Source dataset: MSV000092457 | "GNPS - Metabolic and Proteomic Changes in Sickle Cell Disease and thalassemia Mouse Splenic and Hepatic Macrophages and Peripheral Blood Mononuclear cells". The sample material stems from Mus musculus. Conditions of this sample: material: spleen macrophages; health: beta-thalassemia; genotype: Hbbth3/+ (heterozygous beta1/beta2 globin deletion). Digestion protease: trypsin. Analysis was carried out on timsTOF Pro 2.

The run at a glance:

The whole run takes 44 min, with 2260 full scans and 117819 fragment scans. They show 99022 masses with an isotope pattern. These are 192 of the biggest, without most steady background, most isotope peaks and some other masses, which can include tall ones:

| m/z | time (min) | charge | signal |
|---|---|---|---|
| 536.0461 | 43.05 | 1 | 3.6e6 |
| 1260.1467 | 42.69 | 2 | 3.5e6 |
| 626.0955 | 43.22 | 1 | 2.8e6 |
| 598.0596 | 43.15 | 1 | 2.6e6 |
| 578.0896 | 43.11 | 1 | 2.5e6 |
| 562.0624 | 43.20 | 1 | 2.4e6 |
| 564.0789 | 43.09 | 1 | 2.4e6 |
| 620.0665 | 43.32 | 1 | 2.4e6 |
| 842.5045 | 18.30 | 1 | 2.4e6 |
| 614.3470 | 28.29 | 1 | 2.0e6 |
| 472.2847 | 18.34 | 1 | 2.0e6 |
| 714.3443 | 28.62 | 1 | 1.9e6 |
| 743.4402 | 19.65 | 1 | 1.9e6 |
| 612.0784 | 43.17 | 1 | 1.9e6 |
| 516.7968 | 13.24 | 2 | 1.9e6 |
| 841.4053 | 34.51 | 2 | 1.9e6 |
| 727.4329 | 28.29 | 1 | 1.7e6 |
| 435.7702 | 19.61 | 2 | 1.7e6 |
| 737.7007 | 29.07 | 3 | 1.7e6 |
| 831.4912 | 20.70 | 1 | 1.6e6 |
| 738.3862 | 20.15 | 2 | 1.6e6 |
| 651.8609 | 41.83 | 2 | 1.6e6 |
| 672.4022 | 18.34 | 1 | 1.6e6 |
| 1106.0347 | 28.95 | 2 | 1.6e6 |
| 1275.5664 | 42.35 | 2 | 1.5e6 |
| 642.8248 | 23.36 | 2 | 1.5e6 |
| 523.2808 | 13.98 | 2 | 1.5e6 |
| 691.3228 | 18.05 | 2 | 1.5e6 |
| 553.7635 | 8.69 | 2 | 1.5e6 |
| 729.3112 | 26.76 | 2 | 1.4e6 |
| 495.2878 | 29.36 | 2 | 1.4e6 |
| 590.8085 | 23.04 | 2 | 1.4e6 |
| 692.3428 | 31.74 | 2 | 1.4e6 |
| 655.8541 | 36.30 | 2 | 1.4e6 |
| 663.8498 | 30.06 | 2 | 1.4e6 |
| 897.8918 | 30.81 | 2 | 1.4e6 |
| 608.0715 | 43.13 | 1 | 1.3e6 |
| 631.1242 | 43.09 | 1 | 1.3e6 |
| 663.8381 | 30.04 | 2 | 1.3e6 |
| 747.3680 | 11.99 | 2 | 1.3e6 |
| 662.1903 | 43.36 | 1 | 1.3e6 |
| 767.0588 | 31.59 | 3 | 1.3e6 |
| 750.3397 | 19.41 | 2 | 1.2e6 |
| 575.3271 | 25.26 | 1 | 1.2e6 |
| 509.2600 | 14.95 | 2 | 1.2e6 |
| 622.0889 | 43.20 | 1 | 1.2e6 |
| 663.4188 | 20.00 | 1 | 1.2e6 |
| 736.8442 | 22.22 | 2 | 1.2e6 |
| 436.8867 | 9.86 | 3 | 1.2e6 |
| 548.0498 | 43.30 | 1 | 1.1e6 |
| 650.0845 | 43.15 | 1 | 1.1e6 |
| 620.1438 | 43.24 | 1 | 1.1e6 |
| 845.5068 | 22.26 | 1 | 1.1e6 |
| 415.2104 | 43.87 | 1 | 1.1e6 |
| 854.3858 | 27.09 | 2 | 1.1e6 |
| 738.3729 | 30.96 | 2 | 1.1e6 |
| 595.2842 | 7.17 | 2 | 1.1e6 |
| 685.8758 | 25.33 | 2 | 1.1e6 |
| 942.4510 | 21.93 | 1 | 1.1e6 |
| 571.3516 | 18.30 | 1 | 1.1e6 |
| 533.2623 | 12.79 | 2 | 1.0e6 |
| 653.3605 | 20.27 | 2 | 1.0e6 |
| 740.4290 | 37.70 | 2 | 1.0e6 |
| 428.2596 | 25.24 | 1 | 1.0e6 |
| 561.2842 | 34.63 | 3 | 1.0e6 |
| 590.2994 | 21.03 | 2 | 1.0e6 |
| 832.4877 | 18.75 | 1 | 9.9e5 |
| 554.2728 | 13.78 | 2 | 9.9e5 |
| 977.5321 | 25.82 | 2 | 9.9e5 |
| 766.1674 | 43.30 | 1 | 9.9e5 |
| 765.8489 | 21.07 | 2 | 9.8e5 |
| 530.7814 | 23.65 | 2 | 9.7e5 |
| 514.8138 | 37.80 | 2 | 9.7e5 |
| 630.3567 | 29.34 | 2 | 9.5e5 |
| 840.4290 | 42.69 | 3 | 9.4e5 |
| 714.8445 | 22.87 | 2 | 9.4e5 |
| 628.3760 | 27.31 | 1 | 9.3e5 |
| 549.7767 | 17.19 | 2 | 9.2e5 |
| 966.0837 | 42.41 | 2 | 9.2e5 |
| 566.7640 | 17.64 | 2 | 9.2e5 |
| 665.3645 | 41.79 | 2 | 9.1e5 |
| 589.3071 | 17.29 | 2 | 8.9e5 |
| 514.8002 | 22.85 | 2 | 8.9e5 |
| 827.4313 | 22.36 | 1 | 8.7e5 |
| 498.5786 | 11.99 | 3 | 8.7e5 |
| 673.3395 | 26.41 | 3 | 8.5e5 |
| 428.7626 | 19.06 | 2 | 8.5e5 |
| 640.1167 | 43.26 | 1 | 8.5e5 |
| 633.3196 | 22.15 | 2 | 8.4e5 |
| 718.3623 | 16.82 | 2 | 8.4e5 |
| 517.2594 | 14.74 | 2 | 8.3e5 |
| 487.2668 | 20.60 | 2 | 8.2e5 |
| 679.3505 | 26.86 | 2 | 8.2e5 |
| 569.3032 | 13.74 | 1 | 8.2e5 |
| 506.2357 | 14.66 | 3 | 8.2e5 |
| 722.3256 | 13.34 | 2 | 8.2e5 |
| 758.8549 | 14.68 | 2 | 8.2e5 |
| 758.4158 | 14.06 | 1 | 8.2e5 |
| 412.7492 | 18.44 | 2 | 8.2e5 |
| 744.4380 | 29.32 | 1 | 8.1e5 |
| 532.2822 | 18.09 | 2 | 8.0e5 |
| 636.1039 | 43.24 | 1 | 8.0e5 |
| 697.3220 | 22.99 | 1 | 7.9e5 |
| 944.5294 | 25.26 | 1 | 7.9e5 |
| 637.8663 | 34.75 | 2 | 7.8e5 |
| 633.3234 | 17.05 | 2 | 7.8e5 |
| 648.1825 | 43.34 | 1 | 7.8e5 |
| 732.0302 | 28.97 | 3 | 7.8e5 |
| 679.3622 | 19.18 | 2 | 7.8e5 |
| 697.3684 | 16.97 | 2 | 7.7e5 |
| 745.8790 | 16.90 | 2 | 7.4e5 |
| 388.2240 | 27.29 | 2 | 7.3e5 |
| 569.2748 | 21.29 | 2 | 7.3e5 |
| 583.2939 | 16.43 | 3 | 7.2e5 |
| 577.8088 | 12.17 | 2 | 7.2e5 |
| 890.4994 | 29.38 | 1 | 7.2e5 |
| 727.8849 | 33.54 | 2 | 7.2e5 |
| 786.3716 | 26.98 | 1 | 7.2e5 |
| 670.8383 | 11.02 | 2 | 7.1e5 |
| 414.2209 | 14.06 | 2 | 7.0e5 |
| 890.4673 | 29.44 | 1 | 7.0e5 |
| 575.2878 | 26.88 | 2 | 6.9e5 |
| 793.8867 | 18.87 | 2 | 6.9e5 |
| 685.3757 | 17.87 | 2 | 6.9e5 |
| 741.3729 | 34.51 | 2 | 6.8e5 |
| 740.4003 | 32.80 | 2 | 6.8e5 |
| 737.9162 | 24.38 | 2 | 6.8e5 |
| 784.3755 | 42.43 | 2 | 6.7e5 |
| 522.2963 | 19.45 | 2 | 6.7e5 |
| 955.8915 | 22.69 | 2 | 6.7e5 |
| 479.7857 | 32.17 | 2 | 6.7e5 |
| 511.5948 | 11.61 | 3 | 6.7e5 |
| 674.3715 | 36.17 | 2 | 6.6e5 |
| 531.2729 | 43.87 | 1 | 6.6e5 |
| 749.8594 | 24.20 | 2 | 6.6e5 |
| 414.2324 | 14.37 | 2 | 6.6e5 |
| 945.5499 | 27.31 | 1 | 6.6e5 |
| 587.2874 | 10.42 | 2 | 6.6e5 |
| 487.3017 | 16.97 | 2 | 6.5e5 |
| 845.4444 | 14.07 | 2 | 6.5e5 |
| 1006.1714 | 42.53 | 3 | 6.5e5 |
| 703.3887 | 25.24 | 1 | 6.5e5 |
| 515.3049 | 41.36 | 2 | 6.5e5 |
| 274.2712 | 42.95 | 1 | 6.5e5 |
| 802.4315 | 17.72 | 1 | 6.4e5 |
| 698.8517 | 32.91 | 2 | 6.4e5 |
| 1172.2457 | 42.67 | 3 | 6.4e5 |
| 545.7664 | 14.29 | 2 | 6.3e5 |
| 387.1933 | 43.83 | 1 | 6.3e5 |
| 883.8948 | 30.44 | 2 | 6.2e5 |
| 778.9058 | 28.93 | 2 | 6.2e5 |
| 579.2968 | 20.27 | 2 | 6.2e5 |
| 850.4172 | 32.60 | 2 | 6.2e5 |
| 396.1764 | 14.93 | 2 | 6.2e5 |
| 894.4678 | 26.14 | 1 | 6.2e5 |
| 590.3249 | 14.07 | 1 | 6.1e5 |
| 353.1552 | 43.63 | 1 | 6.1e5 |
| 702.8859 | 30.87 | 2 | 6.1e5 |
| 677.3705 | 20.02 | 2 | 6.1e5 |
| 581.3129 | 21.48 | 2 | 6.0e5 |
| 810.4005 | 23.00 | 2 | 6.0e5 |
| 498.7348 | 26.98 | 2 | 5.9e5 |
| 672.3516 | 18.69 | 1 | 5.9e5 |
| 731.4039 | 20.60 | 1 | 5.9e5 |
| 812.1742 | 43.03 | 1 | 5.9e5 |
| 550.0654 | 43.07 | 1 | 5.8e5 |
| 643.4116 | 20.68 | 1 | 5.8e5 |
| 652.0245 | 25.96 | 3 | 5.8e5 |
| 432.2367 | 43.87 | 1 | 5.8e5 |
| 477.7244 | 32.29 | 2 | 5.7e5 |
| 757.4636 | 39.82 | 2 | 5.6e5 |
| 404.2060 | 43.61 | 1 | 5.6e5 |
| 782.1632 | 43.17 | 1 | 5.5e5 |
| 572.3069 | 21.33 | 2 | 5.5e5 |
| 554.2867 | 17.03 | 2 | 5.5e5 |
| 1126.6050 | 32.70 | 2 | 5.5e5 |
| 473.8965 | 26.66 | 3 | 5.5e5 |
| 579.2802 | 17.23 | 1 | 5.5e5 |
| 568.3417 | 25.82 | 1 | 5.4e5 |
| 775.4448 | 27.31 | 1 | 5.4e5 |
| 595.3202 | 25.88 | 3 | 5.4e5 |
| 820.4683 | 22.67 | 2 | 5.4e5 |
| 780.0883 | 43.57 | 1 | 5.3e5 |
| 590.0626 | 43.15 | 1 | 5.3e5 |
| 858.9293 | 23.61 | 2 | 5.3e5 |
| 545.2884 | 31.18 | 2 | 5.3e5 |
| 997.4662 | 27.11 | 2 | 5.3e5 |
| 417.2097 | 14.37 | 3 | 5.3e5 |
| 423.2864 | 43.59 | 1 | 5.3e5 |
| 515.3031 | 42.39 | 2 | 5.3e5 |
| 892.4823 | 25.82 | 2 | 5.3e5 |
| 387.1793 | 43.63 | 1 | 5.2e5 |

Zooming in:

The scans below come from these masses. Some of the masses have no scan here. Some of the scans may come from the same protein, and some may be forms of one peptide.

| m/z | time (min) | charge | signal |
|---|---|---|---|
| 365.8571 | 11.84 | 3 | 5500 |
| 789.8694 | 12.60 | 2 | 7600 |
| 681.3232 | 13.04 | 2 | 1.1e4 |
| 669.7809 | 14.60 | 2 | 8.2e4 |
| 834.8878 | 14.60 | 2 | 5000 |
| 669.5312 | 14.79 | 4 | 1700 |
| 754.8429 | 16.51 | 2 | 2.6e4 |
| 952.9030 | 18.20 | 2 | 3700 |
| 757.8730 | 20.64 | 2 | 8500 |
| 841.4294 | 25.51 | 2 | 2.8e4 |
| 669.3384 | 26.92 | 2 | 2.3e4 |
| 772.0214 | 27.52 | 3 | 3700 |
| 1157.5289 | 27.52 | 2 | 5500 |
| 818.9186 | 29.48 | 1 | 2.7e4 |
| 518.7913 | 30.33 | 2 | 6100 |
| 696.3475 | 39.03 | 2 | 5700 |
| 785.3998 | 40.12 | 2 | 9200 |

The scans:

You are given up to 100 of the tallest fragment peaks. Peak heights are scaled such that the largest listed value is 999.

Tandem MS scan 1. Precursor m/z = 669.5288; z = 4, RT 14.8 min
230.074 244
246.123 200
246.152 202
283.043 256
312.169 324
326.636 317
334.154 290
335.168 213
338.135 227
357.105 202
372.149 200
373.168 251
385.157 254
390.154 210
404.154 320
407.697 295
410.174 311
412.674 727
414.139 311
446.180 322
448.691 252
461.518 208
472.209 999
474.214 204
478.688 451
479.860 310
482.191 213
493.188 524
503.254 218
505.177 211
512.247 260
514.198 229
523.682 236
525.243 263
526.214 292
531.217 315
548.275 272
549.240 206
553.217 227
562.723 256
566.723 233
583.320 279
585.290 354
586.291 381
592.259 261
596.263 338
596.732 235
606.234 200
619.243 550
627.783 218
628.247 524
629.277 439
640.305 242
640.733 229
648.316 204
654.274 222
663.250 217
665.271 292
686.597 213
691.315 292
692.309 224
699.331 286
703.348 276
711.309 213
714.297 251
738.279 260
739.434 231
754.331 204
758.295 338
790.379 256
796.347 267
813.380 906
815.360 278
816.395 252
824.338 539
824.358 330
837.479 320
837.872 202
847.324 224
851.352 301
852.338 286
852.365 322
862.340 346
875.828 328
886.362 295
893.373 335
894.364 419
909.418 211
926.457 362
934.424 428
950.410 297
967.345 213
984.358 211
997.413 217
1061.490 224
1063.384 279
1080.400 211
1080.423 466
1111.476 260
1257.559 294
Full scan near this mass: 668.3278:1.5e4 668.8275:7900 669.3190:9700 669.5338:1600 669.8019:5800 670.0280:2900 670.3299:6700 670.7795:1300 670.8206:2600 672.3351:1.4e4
Match: HGRPC(cam)SEC(cam)PSSYGGGC(cam)LNNLC(cam)HR, 99%
Protein: Cysteine-rich secretory protein LCCL domain-containing 2 (Crispld2, Q8BZQ2)
Marked peaks: b3-NH3 (334.154), internal SSY (338.135), b10^3 (390.154), b7-NH3^2 (404.154), b7^2 (412.674), y3 (472.209), y12^3 (474.214), y4 (585.290), y10-NH3^2 (592.259), b11-H2O^2 (619.243), b11^2 (628.247), y11^2 (629.277), precursor-NH3^4 (665.271), y5 (699.331), b13^2 (738.279), y13^2 (754.331), b14-NH3^2 (758.295), y6-NH3 (796.347), y6 (813.380), b7 (824.338), y15-NH3^2 (837.872), y7-NH3 (909.418), y7 (926.457), b8-NH3 (967.345), b8 (984.358), y11 (1257.559)

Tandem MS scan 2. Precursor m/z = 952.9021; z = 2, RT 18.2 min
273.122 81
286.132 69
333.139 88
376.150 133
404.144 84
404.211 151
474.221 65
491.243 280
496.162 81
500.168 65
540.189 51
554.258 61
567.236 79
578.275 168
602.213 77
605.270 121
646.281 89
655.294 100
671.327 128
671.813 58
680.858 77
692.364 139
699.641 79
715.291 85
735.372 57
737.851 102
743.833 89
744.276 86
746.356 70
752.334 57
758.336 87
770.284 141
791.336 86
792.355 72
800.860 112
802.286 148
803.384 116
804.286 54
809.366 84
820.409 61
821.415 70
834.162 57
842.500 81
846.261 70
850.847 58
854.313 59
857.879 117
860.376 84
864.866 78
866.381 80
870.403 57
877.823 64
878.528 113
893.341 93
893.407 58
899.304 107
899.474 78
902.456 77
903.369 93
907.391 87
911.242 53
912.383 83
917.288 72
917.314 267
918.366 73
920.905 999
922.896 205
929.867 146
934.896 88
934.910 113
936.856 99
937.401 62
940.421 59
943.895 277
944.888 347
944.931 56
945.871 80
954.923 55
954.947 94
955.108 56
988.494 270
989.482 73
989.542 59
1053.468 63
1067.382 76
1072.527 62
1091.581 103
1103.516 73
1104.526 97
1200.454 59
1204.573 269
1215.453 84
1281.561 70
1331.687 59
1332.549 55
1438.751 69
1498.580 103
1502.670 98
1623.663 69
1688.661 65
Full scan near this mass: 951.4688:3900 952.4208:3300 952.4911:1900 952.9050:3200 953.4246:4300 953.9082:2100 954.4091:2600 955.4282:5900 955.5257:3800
Match: (ac)-M(ox)DVC(cam)HTDPAELSSGEAK, 99%
Protein: Cytohesin-4 (Cyth4, Q80YW0)
Marked peaks: a3 (376.150), b3 (404.144), y4 (404.211), y5-NH3 (474.221), y5 (491.243), y6 (578.275), y13^2 (671.327), y15-NH3^2 (792.355), y15^2 (800.860), b6 (802.286), y8-NH3 (803.384), y8 (820.409), b7-H2O (899.304), b7 (917.314), precursor-CH4SO^2 (920.905), precursor-H2O^2 (943.895), y10 (988.494), b9-H2O (1067.382), y11 (1103.516), y11 13C (1104.526), y12 (1204.573), b15-CH4SO (1623.663)

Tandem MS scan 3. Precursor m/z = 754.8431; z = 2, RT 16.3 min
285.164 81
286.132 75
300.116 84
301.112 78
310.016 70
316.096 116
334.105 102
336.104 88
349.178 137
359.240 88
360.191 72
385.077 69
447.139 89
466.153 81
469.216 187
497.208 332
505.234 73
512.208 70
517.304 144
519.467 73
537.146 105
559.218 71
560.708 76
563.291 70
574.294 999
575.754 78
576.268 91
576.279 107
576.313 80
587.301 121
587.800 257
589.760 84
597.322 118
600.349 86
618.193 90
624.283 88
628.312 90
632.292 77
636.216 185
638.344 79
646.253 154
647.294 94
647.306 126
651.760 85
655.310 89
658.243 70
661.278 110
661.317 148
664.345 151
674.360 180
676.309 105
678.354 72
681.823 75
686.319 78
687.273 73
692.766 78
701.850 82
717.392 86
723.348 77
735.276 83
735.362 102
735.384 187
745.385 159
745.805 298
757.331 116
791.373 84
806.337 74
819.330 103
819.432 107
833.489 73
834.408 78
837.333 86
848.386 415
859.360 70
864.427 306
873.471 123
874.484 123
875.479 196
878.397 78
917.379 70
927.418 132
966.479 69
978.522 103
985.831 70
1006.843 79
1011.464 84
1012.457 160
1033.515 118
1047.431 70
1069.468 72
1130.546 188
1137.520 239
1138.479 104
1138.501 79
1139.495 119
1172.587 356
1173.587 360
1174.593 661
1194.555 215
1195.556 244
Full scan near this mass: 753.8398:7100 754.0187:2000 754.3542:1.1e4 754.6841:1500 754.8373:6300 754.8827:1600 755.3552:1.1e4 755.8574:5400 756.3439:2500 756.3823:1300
Match: SIDC(cam)C(cam)TVVPQSSR, 90%
Protein: Serine protease FAM111A (Fam111a, Q9D2L9)
Marked peaks: y3 (349.178), y5 (574.294), b5-H2O (618.193), b5 (636.216), y8 (873.471), b8-H2O (917.379), y9 (1033.515)
Apparently also in the isolation window: ESVGGDTEAM(ox)ASALR [z=2] - y3 (359.240), y6 (664.345), y7 (735.384), y8 (864.427), y11 (1137.520)

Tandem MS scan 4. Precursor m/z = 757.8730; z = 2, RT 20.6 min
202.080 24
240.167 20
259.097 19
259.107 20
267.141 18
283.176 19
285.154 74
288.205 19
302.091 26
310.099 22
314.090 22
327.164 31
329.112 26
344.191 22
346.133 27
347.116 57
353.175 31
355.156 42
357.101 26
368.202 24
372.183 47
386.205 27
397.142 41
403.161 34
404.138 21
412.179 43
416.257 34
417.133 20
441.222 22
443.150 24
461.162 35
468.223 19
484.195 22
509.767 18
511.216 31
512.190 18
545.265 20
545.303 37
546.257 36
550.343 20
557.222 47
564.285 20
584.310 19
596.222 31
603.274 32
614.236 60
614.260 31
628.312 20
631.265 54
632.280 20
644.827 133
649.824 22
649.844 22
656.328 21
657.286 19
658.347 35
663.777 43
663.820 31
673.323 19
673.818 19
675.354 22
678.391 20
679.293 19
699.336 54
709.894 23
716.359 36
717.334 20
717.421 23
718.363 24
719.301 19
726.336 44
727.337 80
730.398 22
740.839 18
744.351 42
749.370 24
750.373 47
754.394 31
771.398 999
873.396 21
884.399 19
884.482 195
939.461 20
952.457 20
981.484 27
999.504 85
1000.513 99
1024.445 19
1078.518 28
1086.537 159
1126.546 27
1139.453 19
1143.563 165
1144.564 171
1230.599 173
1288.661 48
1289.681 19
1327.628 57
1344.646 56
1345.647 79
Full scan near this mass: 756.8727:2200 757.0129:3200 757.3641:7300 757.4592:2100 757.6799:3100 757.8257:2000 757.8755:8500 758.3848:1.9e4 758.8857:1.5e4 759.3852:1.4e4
Match: GINSGSDLPEEQLR, 99%
Protein: Cytohesin-4 (Cyth4, Q80YW0)
Marked peaks: internal NS (202.080), b3-H2O (267.141), b3 (285.154), y2 (288.205), a4 (344.191), internal NSGS (346.133), internal SGSD (347.116), b4-NH3 (355.156), b4 (372.183), b5-NH3 (412.179), y3 (416.257), y4 (545.303), a7 (603.274), b7-NH3 (614.236), b7 (631.265), y5-H2O (656.328), y12-H2O^2 (663.820), a8 (716.359), b8-H2O (726.336), b8-NH3 (727.337), b8 (744.351), precursor-NH3^2 (749.370), y6 (771.398), y7 (884.482), y8-H2O (981.484), y8 (999.504), y8 13C (1000.513), y9 (1086.537), y10-NH3 (1126.546), y10 (1143.563), y10 13C (1144.564), y11 (1230.599), y12-NH3 (1327.628), y12 (1344.646), y12 13C (1345.647)

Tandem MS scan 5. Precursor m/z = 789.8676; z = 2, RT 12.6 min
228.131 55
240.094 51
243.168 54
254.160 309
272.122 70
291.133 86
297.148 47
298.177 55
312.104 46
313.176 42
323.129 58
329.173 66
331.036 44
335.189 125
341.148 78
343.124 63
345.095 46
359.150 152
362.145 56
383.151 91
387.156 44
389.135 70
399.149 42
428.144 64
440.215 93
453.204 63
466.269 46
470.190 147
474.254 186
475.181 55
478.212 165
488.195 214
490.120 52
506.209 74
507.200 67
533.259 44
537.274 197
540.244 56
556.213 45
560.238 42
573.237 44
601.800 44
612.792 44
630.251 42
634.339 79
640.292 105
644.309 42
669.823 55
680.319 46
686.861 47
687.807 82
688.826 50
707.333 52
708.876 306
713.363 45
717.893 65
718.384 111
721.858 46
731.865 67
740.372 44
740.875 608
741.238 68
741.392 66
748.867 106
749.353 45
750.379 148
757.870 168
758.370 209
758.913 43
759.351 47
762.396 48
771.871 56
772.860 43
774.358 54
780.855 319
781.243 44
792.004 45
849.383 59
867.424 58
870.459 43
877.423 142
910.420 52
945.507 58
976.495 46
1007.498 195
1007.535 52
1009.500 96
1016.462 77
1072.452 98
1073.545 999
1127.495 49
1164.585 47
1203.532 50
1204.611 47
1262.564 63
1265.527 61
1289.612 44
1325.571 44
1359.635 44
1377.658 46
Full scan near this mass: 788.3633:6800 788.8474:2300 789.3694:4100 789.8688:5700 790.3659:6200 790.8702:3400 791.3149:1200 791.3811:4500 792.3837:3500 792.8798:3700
Match: TTSSEPVDQAEVTSK, 99%
Protein: Pre-mRNA-splicing regulator WTAP (Wtap, Q9ER69)
Marked peaks: b3-H2O (272.122), y3 (335.189), b4-H2O (359.150), internal PVDQ (440.215), a5 (478.212), b5-H2O (488.195), b5 (506.209), y10^2 (537.274), y11^2 (601.800), y6 (634.339), internal PVDQAE (640.292), y13-NH3^2 (680.319), y13^2 (688.826), y7 (762.396), y8 (877.423), y9 (976.495), b10 (1016.462), y10 (1073.545), b11-H2O (1127.495), y12 (1289.612), y13-NH3 (1359.635)

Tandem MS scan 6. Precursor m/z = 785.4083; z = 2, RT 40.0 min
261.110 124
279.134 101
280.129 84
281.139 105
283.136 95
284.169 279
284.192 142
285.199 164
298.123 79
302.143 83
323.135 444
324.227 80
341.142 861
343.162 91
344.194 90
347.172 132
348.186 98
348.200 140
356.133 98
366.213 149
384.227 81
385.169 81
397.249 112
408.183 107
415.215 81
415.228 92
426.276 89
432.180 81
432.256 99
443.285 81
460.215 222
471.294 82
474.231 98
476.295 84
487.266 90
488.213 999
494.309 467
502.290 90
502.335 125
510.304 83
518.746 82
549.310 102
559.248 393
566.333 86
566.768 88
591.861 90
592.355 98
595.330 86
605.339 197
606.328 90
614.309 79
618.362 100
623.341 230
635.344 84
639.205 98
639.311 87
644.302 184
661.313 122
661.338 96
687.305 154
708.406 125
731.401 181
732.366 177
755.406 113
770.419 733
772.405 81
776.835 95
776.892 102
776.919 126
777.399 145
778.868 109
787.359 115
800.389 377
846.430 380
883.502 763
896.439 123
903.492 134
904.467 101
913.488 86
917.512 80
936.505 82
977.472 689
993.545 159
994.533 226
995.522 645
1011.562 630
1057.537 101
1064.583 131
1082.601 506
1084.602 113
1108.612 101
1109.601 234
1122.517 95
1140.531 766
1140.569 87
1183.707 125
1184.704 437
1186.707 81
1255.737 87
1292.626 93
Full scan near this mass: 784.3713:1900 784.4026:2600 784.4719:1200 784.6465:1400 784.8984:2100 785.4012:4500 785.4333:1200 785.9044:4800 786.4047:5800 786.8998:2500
Match: (pyro)-ETQFAQIFEPLHK, 75%
Protein: Sister chromatid cohesion protein PDS5 homolog B (Pds5b, Q4VA53), if the peptide is right
Marked peaks: y2 (284.169), b3-H2O (323.135), b3 (341.142), internal QFA (347.172), internal PLH (348.200), y3 (397.249), a4 (460.215), y4-H2O (476.295), b4 (488.213), y4 (494.309), b5 (559.248), y5-H2O (605.339), y5-NH3 (606.328), y5 (623.341), b6 (687.305), y6 (770.419), precursor-NH3^2 (776.892), precursor-NH3^2 13C (777.399), b7 (800.389), y7 (883.502), y8-H2O (993.545), y8-NH3 (994.533), y8 (1011.562), y9-H2O (1064.583), y9 (1082.601)

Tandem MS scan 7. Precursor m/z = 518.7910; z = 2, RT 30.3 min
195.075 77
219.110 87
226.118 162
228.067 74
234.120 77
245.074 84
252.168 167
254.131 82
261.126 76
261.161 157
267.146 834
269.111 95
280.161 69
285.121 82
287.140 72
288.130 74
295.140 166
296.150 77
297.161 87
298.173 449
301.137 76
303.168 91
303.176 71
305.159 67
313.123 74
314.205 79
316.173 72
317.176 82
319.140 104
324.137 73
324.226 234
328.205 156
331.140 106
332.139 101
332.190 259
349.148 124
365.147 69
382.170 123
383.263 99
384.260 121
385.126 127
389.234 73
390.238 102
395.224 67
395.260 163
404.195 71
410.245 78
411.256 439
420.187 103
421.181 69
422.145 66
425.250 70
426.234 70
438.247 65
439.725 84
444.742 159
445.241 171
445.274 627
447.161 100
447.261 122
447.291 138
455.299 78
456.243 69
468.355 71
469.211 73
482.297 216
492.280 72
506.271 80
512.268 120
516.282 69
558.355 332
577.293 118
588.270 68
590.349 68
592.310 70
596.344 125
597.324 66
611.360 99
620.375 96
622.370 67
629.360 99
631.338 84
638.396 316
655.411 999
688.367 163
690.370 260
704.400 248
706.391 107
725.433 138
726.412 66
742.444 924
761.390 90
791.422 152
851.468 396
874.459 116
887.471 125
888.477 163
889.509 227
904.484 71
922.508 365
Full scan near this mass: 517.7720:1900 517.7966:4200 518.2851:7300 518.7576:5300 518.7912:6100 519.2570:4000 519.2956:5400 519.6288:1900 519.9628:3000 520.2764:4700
Match: FFSPLLANK, 99%
Protein: Ammonium transporter Rh type A (Rhag, Q9QUT0)
Marked peaks: y2 (261.161), a2 (267.146), b2 (295.140), internal SPL (298.173), internal PLL (324.226), y6^2 (328.205), y3 (332.190), b3 (382.170), internal PLLA (395.260), internal SPLL (411.256), internal FSPL (445.241), y4 (445.274), y5 (558.355), b5 (592.310), y6-NH3 (638.396), y6 (655.411), y7 (742.444), y8 (889.509)

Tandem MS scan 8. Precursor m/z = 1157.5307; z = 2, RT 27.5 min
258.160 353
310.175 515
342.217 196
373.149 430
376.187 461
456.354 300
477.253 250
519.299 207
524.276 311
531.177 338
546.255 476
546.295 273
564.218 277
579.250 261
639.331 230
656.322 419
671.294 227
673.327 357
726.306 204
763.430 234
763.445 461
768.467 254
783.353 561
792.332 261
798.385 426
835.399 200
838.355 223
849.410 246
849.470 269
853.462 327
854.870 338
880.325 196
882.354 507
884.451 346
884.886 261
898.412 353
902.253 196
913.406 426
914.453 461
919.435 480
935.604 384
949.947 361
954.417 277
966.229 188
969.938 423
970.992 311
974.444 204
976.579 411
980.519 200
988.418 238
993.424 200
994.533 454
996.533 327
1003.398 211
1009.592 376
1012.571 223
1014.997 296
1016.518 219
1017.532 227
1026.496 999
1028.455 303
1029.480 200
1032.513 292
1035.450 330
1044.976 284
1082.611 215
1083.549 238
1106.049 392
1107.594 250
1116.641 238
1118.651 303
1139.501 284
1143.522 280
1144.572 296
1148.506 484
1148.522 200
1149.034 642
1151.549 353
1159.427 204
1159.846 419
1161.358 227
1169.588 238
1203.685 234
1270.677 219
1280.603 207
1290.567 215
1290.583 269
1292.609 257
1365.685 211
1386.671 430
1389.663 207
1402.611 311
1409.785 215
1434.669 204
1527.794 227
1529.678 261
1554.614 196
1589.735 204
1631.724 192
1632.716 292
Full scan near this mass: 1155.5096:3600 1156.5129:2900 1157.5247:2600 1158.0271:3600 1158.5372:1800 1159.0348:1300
Match: IDFVAHDDIPYSSAGSDDVYK, 99%
Protein: Choline-phosphate cytidylyltransferase A (Pcyt1a, P49586) (or a close relative)
Marked peaks: y2 (310.175), b3 (376.187), y4 (524.276), b5 (546.295), y7 (783.353), b7 (798.385), y16^2 (884.886), b8 (913.406), y18^2 (969.938), b9 (1026.496), y10 (1028.455), precursor-H2O^2 (1148.522), precursor-NH3^2 (1149.034), y15 (1631.724), y15 13C (1632.716)

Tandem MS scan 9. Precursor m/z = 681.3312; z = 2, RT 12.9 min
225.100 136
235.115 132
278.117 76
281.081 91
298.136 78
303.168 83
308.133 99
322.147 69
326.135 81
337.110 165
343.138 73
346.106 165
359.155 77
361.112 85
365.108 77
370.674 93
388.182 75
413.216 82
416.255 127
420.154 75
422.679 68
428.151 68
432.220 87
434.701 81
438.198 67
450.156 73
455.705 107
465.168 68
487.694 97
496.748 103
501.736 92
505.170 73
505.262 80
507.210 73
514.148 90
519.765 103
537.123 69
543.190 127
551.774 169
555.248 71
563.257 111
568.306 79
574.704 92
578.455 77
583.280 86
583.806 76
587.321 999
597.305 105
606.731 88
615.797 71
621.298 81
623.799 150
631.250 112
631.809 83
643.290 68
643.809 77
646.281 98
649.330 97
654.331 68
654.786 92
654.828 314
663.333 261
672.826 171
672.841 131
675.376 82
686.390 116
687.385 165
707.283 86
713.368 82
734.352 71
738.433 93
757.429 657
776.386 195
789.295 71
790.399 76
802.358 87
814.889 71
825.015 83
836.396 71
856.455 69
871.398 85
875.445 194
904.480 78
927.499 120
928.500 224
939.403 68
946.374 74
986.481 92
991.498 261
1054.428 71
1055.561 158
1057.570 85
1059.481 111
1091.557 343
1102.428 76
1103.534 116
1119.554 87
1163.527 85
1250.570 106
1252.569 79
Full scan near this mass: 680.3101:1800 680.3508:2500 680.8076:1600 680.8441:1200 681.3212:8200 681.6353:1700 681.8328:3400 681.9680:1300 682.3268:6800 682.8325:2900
Match: NQQSM(ox)AVGNLGAR, 99%
Protein: Tyrosine-protein phosphatase non-receptor type 9 (Ptpn9, O35239)
Marked peaks: b2-H2O (225.100), y4 (416.255), y11-NH3^2 (551.774), y6 (587.321), y12-NH3^2 (615.797), precursor-CH4SO^2 (649.330), precursor-NH3^2 (672.826), y7 (686.390), y8 (757.429), y9 (904.480), y10-CH4SO (927.499), y10 (991.498), b10 (1059.481), y11 (1119.554)

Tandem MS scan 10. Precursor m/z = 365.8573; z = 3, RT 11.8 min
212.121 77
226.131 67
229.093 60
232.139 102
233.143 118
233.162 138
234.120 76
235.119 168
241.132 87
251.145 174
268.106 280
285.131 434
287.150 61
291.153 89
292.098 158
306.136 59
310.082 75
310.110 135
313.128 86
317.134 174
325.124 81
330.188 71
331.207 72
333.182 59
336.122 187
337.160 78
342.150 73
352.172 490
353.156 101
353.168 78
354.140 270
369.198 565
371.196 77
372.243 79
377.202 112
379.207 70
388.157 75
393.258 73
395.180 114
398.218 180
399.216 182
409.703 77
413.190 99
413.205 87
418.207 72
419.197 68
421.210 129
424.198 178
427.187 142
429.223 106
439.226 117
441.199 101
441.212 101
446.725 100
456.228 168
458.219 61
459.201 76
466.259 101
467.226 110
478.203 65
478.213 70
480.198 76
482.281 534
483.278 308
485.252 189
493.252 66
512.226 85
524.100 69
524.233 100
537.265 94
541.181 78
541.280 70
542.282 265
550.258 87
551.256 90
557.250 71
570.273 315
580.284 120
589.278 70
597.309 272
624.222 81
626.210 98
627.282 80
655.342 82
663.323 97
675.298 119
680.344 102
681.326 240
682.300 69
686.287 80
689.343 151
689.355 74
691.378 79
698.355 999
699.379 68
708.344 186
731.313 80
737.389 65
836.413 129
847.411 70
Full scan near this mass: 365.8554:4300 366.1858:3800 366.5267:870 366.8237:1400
Match: LFHTDIHGR, 99%
Protein: NFAT activation molecule 1 (Nfam1, Q8R4V1)
Marked peaks: y2 (232.139), a2 (233.162), b4-H2O^2 (241.132), y3-NH3 (352.172), internal HTD (354.140), y3 (369.198), b3 (398.218), y7^2 (418.207), internal HTDI (467.226), y4 (482.281), y5-NH3 (580.284), y5 (597.309), y6-H2O (680.344), y6-NH3 (681.326), y6 (698.355)

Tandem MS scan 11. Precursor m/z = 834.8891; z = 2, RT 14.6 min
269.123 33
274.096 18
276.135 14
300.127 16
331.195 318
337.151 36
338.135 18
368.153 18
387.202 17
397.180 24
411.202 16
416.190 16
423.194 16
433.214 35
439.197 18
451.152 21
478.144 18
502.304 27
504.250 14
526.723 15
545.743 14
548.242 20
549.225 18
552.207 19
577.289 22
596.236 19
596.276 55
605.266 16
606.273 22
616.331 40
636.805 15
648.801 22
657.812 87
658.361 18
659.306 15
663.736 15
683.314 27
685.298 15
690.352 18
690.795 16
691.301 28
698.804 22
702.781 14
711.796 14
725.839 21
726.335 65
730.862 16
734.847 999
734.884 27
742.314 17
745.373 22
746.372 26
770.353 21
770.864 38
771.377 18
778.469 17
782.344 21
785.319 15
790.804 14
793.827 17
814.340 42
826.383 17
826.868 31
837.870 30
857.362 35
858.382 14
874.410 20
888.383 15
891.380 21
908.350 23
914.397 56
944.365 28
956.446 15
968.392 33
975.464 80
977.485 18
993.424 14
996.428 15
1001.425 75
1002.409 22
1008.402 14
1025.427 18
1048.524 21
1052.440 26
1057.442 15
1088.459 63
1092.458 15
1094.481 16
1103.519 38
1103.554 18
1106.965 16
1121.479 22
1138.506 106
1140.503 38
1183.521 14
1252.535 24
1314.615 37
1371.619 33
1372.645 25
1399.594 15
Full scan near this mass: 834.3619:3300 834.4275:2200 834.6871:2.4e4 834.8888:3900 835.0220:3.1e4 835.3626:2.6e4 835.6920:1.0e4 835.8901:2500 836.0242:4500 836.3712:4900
Match: EAPGPNGATEEDGIPSK, 99%
Protein: Choline-phosphate cytidylyltransferase A (Pcyt1a, P49586)
Marked peaks: internal GPN (269.123), y3 (331.195), b4-H2O (337.151), b6-H2O (548.242), b6-NH3 (549.225), b7-H2O (605.266), y6 (616.331), y13-H2O^2 (648.801), y13^2 (657.812), y15-H2O^2 (725.839), y15-NH3^2 (726.335), y15^2 (734.847), y7 (745.373), y16^2 (770.353), precursor-NH3^2 (826.383), y8 (874.410), y9 (975.464), y11 (1103.519), y13 (1314.615), y14 (1371.619)

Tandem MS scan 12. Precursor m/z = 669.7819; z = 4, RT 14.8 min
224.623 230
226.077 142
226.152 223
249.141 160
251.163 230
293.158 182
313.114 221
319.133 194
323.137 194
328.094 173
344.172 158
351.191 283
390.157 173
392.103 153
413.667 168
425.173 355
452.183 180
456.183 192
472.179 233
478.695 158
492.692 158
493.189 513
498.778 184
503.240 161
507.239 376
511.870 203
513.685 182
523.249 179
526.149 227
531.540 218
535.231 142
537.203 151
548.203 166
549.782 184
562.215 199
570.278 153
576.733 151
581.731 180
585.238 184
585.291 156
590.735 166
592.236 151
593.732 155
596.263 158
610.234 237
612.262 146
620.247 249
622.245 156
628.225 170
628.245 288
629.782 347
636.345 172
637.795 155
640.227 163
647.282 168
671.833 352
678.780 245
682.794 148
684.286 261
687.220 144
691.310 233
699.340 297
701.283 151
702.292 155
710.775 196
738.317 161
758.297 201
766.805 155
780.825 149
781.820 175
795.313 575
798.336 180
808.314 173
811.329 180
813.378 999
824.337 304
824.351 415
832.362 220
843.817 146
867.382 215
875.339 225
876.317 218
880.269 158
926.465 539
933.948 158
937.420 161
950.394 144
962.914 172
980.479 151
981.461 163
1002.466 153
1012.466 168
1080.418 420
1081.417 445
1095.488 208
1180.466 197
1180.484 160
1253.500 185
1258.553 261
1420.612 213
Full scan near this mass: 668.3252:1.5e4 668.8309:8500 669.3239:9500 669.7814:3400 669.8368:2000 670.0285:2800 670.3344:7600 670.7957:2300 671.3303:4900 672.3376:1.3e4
Match: HGRPC(cam)SEC(cam)PSSYGGGC(cam)LNNLC(cam)HR selected as M+1, 99%
Protein: Cysteine-rich secretory protein LCCL domain-containing 2 (Crispld2, Q8BZQ2)
Marked peaks: b4^2 (224.623), b3 (351.191), b10^3 (390.157), b8^2 (492.692), y8-NH3^2 (535.231), y4 (585.291), b11^2 (628.245), y5 (699.340), b12-NH3^2 (701.283), y12-NH3^2 (702.292), b14-NH3^2 (758.297), b14^2 (766.805), b15^2 (795.313), y6 (813.378), b7 (824.351), b16^2 (875.339), y7 (926.465), b9 (1081.417), y12 (1420.612)

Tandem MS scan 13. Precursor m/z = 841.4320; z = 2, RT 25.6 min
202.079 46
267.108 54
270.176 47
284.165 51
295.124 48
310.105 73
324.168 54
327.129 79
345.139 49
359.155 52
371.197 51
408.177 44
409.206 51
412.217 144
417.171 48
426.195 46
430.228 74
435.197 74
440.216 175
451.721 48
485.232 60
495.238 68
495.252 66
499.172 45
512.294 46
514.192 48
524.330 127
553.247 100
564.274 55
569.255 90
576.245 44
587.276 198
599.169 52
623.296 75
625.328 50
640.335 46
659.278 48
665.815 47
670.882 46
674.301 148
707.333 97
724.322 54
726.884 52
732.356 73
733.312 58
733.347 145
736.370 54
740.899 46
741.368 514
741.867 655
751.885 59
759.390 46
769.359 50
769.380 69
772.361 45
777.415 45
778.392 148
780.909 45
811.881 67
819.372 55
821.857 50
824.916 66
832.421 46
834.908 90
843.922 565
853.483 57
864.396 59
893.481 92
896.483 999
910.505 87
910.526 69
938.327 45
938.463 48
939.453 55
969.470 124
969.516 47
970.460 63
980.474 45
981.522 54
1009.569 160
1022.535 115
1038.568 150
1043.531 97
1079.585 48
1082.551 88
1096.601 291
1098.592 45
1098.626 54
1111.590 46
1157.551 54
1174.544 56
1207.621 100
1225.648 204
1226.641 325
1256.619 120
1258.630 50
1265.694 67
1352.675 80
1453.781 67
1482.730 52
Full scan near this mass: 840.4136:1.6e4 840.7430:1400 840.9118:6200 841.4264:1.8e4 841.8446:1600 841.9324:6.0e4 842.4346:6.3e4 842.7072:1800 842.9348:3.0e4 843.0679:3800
Match: NSSGANLQGELSHVIR, 90%
Protein: Zinc finger ZZ-type and EF-hand domain-containing protein 1 (Zzef1, Q5SSH7)
Marked peaks: b2 (202.079), b5 (417.171), b6-NH3 (514.192), y4 (524.330), y14^2 (740.899), b8 (772.361), precursor-H2O^2 (832.421), y7 (853.483), y8-NH3 (893.481), y8 (910.505), y9 (1038.568), y11 (1265.694)
Apparently also in the isolation window: ETNLESLPLVDTHSK [z=2] - b3 (345.139), y5 (587.276), b6 (674.301), y8 (896.483), y9 (1009.569), y10 (1096.601), y11 (1225.648)

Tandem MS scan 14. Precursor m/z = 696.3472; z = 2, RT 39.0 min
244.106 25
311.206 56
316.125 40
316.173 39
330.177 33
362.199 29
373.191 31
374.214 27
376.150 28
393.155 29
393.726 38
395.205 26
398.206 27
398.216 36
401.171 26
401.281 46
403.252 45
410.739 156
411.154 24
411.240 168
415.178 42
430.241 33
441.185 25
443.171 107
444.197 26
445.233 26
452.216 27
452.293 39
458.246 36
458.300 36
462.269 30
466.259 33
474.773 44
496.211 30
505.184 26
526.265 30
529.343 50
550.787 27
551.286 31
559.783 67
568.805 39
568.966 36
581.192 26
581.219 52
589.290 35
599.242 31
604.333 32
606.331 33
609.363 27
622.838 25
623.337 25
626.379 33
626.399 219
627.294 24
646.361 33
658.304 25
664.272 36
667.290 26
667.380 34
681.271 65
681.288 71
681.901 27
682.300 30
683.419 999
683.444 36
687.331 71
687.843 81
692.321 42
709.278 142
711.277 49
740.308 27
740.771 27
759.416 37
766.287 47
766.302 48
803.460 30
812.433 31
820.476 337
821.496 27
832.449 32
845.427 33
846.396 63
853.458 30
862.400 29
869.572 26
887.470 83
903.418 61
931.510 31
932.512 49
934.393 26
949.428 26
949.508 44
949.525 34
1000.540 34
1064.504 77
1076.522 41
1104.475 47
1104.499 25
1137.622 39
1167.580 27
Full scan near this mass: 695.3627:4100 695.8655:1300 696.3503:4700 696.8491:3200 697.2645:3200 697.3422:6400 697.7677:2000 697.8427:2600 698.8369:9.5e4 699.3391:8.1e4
Match: C(pyrocam)LWEHGPAGLLR, 70%
Protein: Cysteine-rich secretory protein LCCL domain-containing 2 (Crispld2, Q8BZQ2), if the peptide is right
Marked peaks: y3 (401.281), y8^2 (410.739), a3 (415.178), b3 (443.171), y4 (458.300), y9-H2O^2 (466.259), b9^2 (496.211), y5 (529.343), y10-NH3^2 (559.783), y6-NH3 (609.363), y6 (626.399), y7 (683.419), precursor-H2O^2 (687.331), precursor-NH3^2 (687.843), b5 (709.278), b6 (766.302), y8-NH3 (803.460), y8 (820.476), y9-H2O (931.510), y9-NH3 (932.512), b8 (934.393), y9 (949.525), b10 (1104.499)

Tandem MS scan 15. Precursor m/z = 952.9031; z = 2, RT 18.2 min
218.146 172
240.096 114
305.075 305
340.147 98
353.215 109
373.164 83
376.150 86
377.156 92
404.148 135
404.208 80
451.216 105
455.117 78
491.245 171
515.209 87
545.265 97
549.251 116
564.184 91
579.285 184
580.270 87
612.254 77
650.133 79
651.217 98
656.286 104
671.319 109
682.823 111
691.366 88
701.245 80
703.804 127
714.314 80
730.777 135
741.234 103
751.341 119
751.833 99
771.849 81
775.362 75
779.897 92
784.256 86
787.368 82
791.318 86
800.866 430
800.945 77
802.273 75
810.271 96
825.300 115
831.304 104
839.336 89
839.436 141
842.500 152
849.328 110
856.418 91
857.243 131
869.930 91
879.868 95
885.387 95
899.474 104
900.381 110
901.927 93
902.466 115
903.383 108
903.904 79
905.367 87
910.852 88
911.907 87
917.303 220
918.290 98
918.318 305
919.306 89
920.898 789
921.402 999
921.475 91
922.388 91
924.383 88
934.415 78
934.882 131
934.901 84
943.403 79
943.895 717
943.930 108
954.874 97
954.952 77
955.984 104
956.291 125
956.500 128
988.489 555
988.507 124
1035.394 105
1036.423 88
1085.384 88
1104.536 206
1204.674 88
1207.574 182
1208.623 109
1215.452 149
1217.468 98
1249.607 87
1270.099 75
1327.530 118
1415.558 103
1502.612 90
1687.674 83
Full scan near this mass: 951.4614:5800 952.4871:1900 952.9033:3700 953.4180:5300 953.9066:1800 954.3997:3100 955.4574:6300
The same precursor as scan 2 and at about the same time. The peaks in common include scan 2's b3, b6, b7, y4, y5, y10, y13^2 and y15^2.
Match: (ac)-M(ox)DVC(cam)HTDPAELSSGEAK, 99%
Protein: Cytohesin-4 (Cyth4, Q80YW0)
Marked peaks: y2 (218.146), b2 (305.075), a3 (376.150), b3 (404.148), y4 (404.208), y5 (491.245), b4 (564.184), y13^2 (671.319), y7 (691.366), b5 (701.245), y14^2 (751.341), y15^2 (800.866), b6 (802.273), b16^2 (879.868), b7 (917.303), precursor-CH4SO^2 (920.898), precursor-CH4SO^2 13C (921.402), precursor-H2O^2 (943.895), y10 (988.489), b9 (1085.384), b11 (1327.530), b15 (1687.674)

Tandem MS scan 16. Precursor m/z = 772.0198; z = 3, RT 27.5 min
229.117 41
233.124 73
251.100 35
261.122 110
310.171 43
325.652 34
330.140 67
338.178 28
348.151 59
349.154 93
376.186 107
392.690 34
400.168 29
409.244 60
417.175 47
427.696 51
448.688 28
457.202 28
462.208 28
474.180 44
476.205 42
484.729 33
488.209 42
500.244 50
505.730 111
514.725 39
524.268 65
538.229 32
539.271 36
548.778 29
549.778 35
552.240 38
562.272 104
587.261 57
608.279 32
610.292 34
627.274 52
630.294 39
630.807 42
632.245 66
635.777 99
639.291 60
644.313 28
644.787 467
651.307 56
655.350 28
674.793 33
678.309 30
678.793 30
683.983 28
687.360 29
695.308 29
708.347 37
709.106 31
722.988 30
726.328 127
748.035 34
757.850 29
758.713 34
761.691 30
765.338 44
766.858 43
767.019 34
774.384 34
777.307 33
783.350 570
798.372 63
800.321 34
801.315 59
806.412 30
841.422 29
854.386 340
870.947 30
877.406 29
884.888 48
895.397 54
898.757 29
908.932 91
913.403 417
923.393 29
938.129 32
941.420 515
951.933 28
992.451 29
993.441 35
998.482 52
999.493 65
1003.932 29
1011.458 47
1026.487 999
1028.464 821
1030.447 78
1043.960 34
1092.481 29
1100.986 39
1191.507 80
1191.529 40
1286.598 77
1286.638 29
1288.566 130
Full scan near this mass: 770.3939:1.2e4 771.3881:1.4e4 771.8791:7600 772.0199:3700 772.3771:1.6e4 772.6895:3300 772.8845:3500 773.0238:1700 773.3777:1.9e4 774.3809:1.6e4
Same neutral mass as scan 8, at another charge and at about the same time. The peaks in common include scan 8's b3, b7, b8, b9, y2, y4, y7 and y16^2.
Match: IDFVAHDDIPYSSAGSDDVYK, 99%
Protein: Choline-phosphate cytidylyltransferase A (Pcyt1a, P49586) (or a close relative)
Marked peaks: b2 (229.117), internal YS (251.100), internal PY (261.122), y2 (310.171), b3 (376.186), y3 (409.244), y8^2 (427.696), b8^2 (457.202), y9-H2O^2 (462.208), y10-H2O^2 (505.730), y10^2 (514.725), y4 (524.268), b10^2 (562.272), y11-H2O^2 (587.261), y12-H2O^2 (635.777), y5 (639.291), y12^2 (644.787), b12-H2O^2 (678.309), y6 (726.328), y7-H2O (765.338), y7 (783.350), b7 (798.372), y8 (854.386), y16^2 (884.888), b8-H2O (895.397), b8 (913.403), y9 (941.420), b9 (1026.487), y20-NH3^2 (1092.481), y20^2 (1100.986), y11 (1191.507), b11 (1286.598), y12 (1288.566)

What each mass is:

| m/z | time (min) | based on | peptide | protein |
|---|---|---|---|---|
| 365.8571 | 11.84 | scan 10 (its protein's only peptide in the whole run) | LFHTDIHGR | Nfam1 (rests on one peptide) |
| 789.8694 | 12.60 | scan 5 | TTSSEPVDQAEVTSK | Wtap |
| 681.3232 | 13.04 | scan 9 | NQQSM(ox)AVGNLGAR | Ptpn9 |
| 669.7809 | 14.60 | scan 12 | HGRPC(cam)SEC(cam)PSSYGGGC(cam)LNNLC(cam)HR selected as M+1 | Crispld2 |
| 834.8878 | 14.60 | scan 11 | EAPGPNGATEEDGIPSK | Pcyt1a |
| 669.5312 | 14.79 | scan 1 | HGRPC(cam)SEC(cam)PSSYGGGC(cam)LNNLC(cam)HR | Crispld2 |
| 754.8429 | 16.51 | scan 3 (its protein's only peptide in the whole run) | SIDC(cam)C(cam)TVVPQSSR | Fam111a (rests on one peptide) |
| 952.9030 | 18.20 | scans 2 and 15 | (ac)-M(ox)DVC(cam)HTDPAELSSGEAK | Cyth4 |
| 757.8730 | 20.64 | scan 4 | GINSGSDLPEEQLR | Cyth4 |
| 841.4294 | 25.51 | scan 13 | NSSGANLQGELSHVIR | Zzef1 |
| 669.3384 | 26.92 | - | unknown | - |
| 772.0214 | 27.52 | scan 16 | IDFVAHDDIPYSSAGSDDVYK | Pcyt1a (or a close relative) |
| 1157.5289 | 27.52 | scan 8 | IDFVAHDDIPYSSAGSDDVYK | Pcyt1a (or a close relative) |
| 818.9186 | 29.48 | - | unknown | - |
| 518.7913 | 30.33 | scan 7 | FFSPLLANK | Rhag |
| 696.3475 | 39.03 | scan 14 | C(pyrocam)LWEHGPAGLLR (uncertain) | Crispld2, if the peptide is right |
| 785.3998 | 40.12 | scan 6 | (pyro)-ETQFAQIFEPLHK (uncertain) | Pds5b, if the peptide is right |

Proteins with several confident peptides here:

- Scans 2, 4 and 15: 2 peptides of Cytohesin-4 (Cyth4, Q80YW0). These scans cover residues 1-17 and 219-232 of its 393 residues.
- Scans 8, 11 and 16: 2 peptides of Choline-phosphate cytidylyltransferase A (Pcyt1a, P49586). These scans cover residues 17-33 and 163-183 of its 367 residues. 1 of the peptides could also come from a close relative.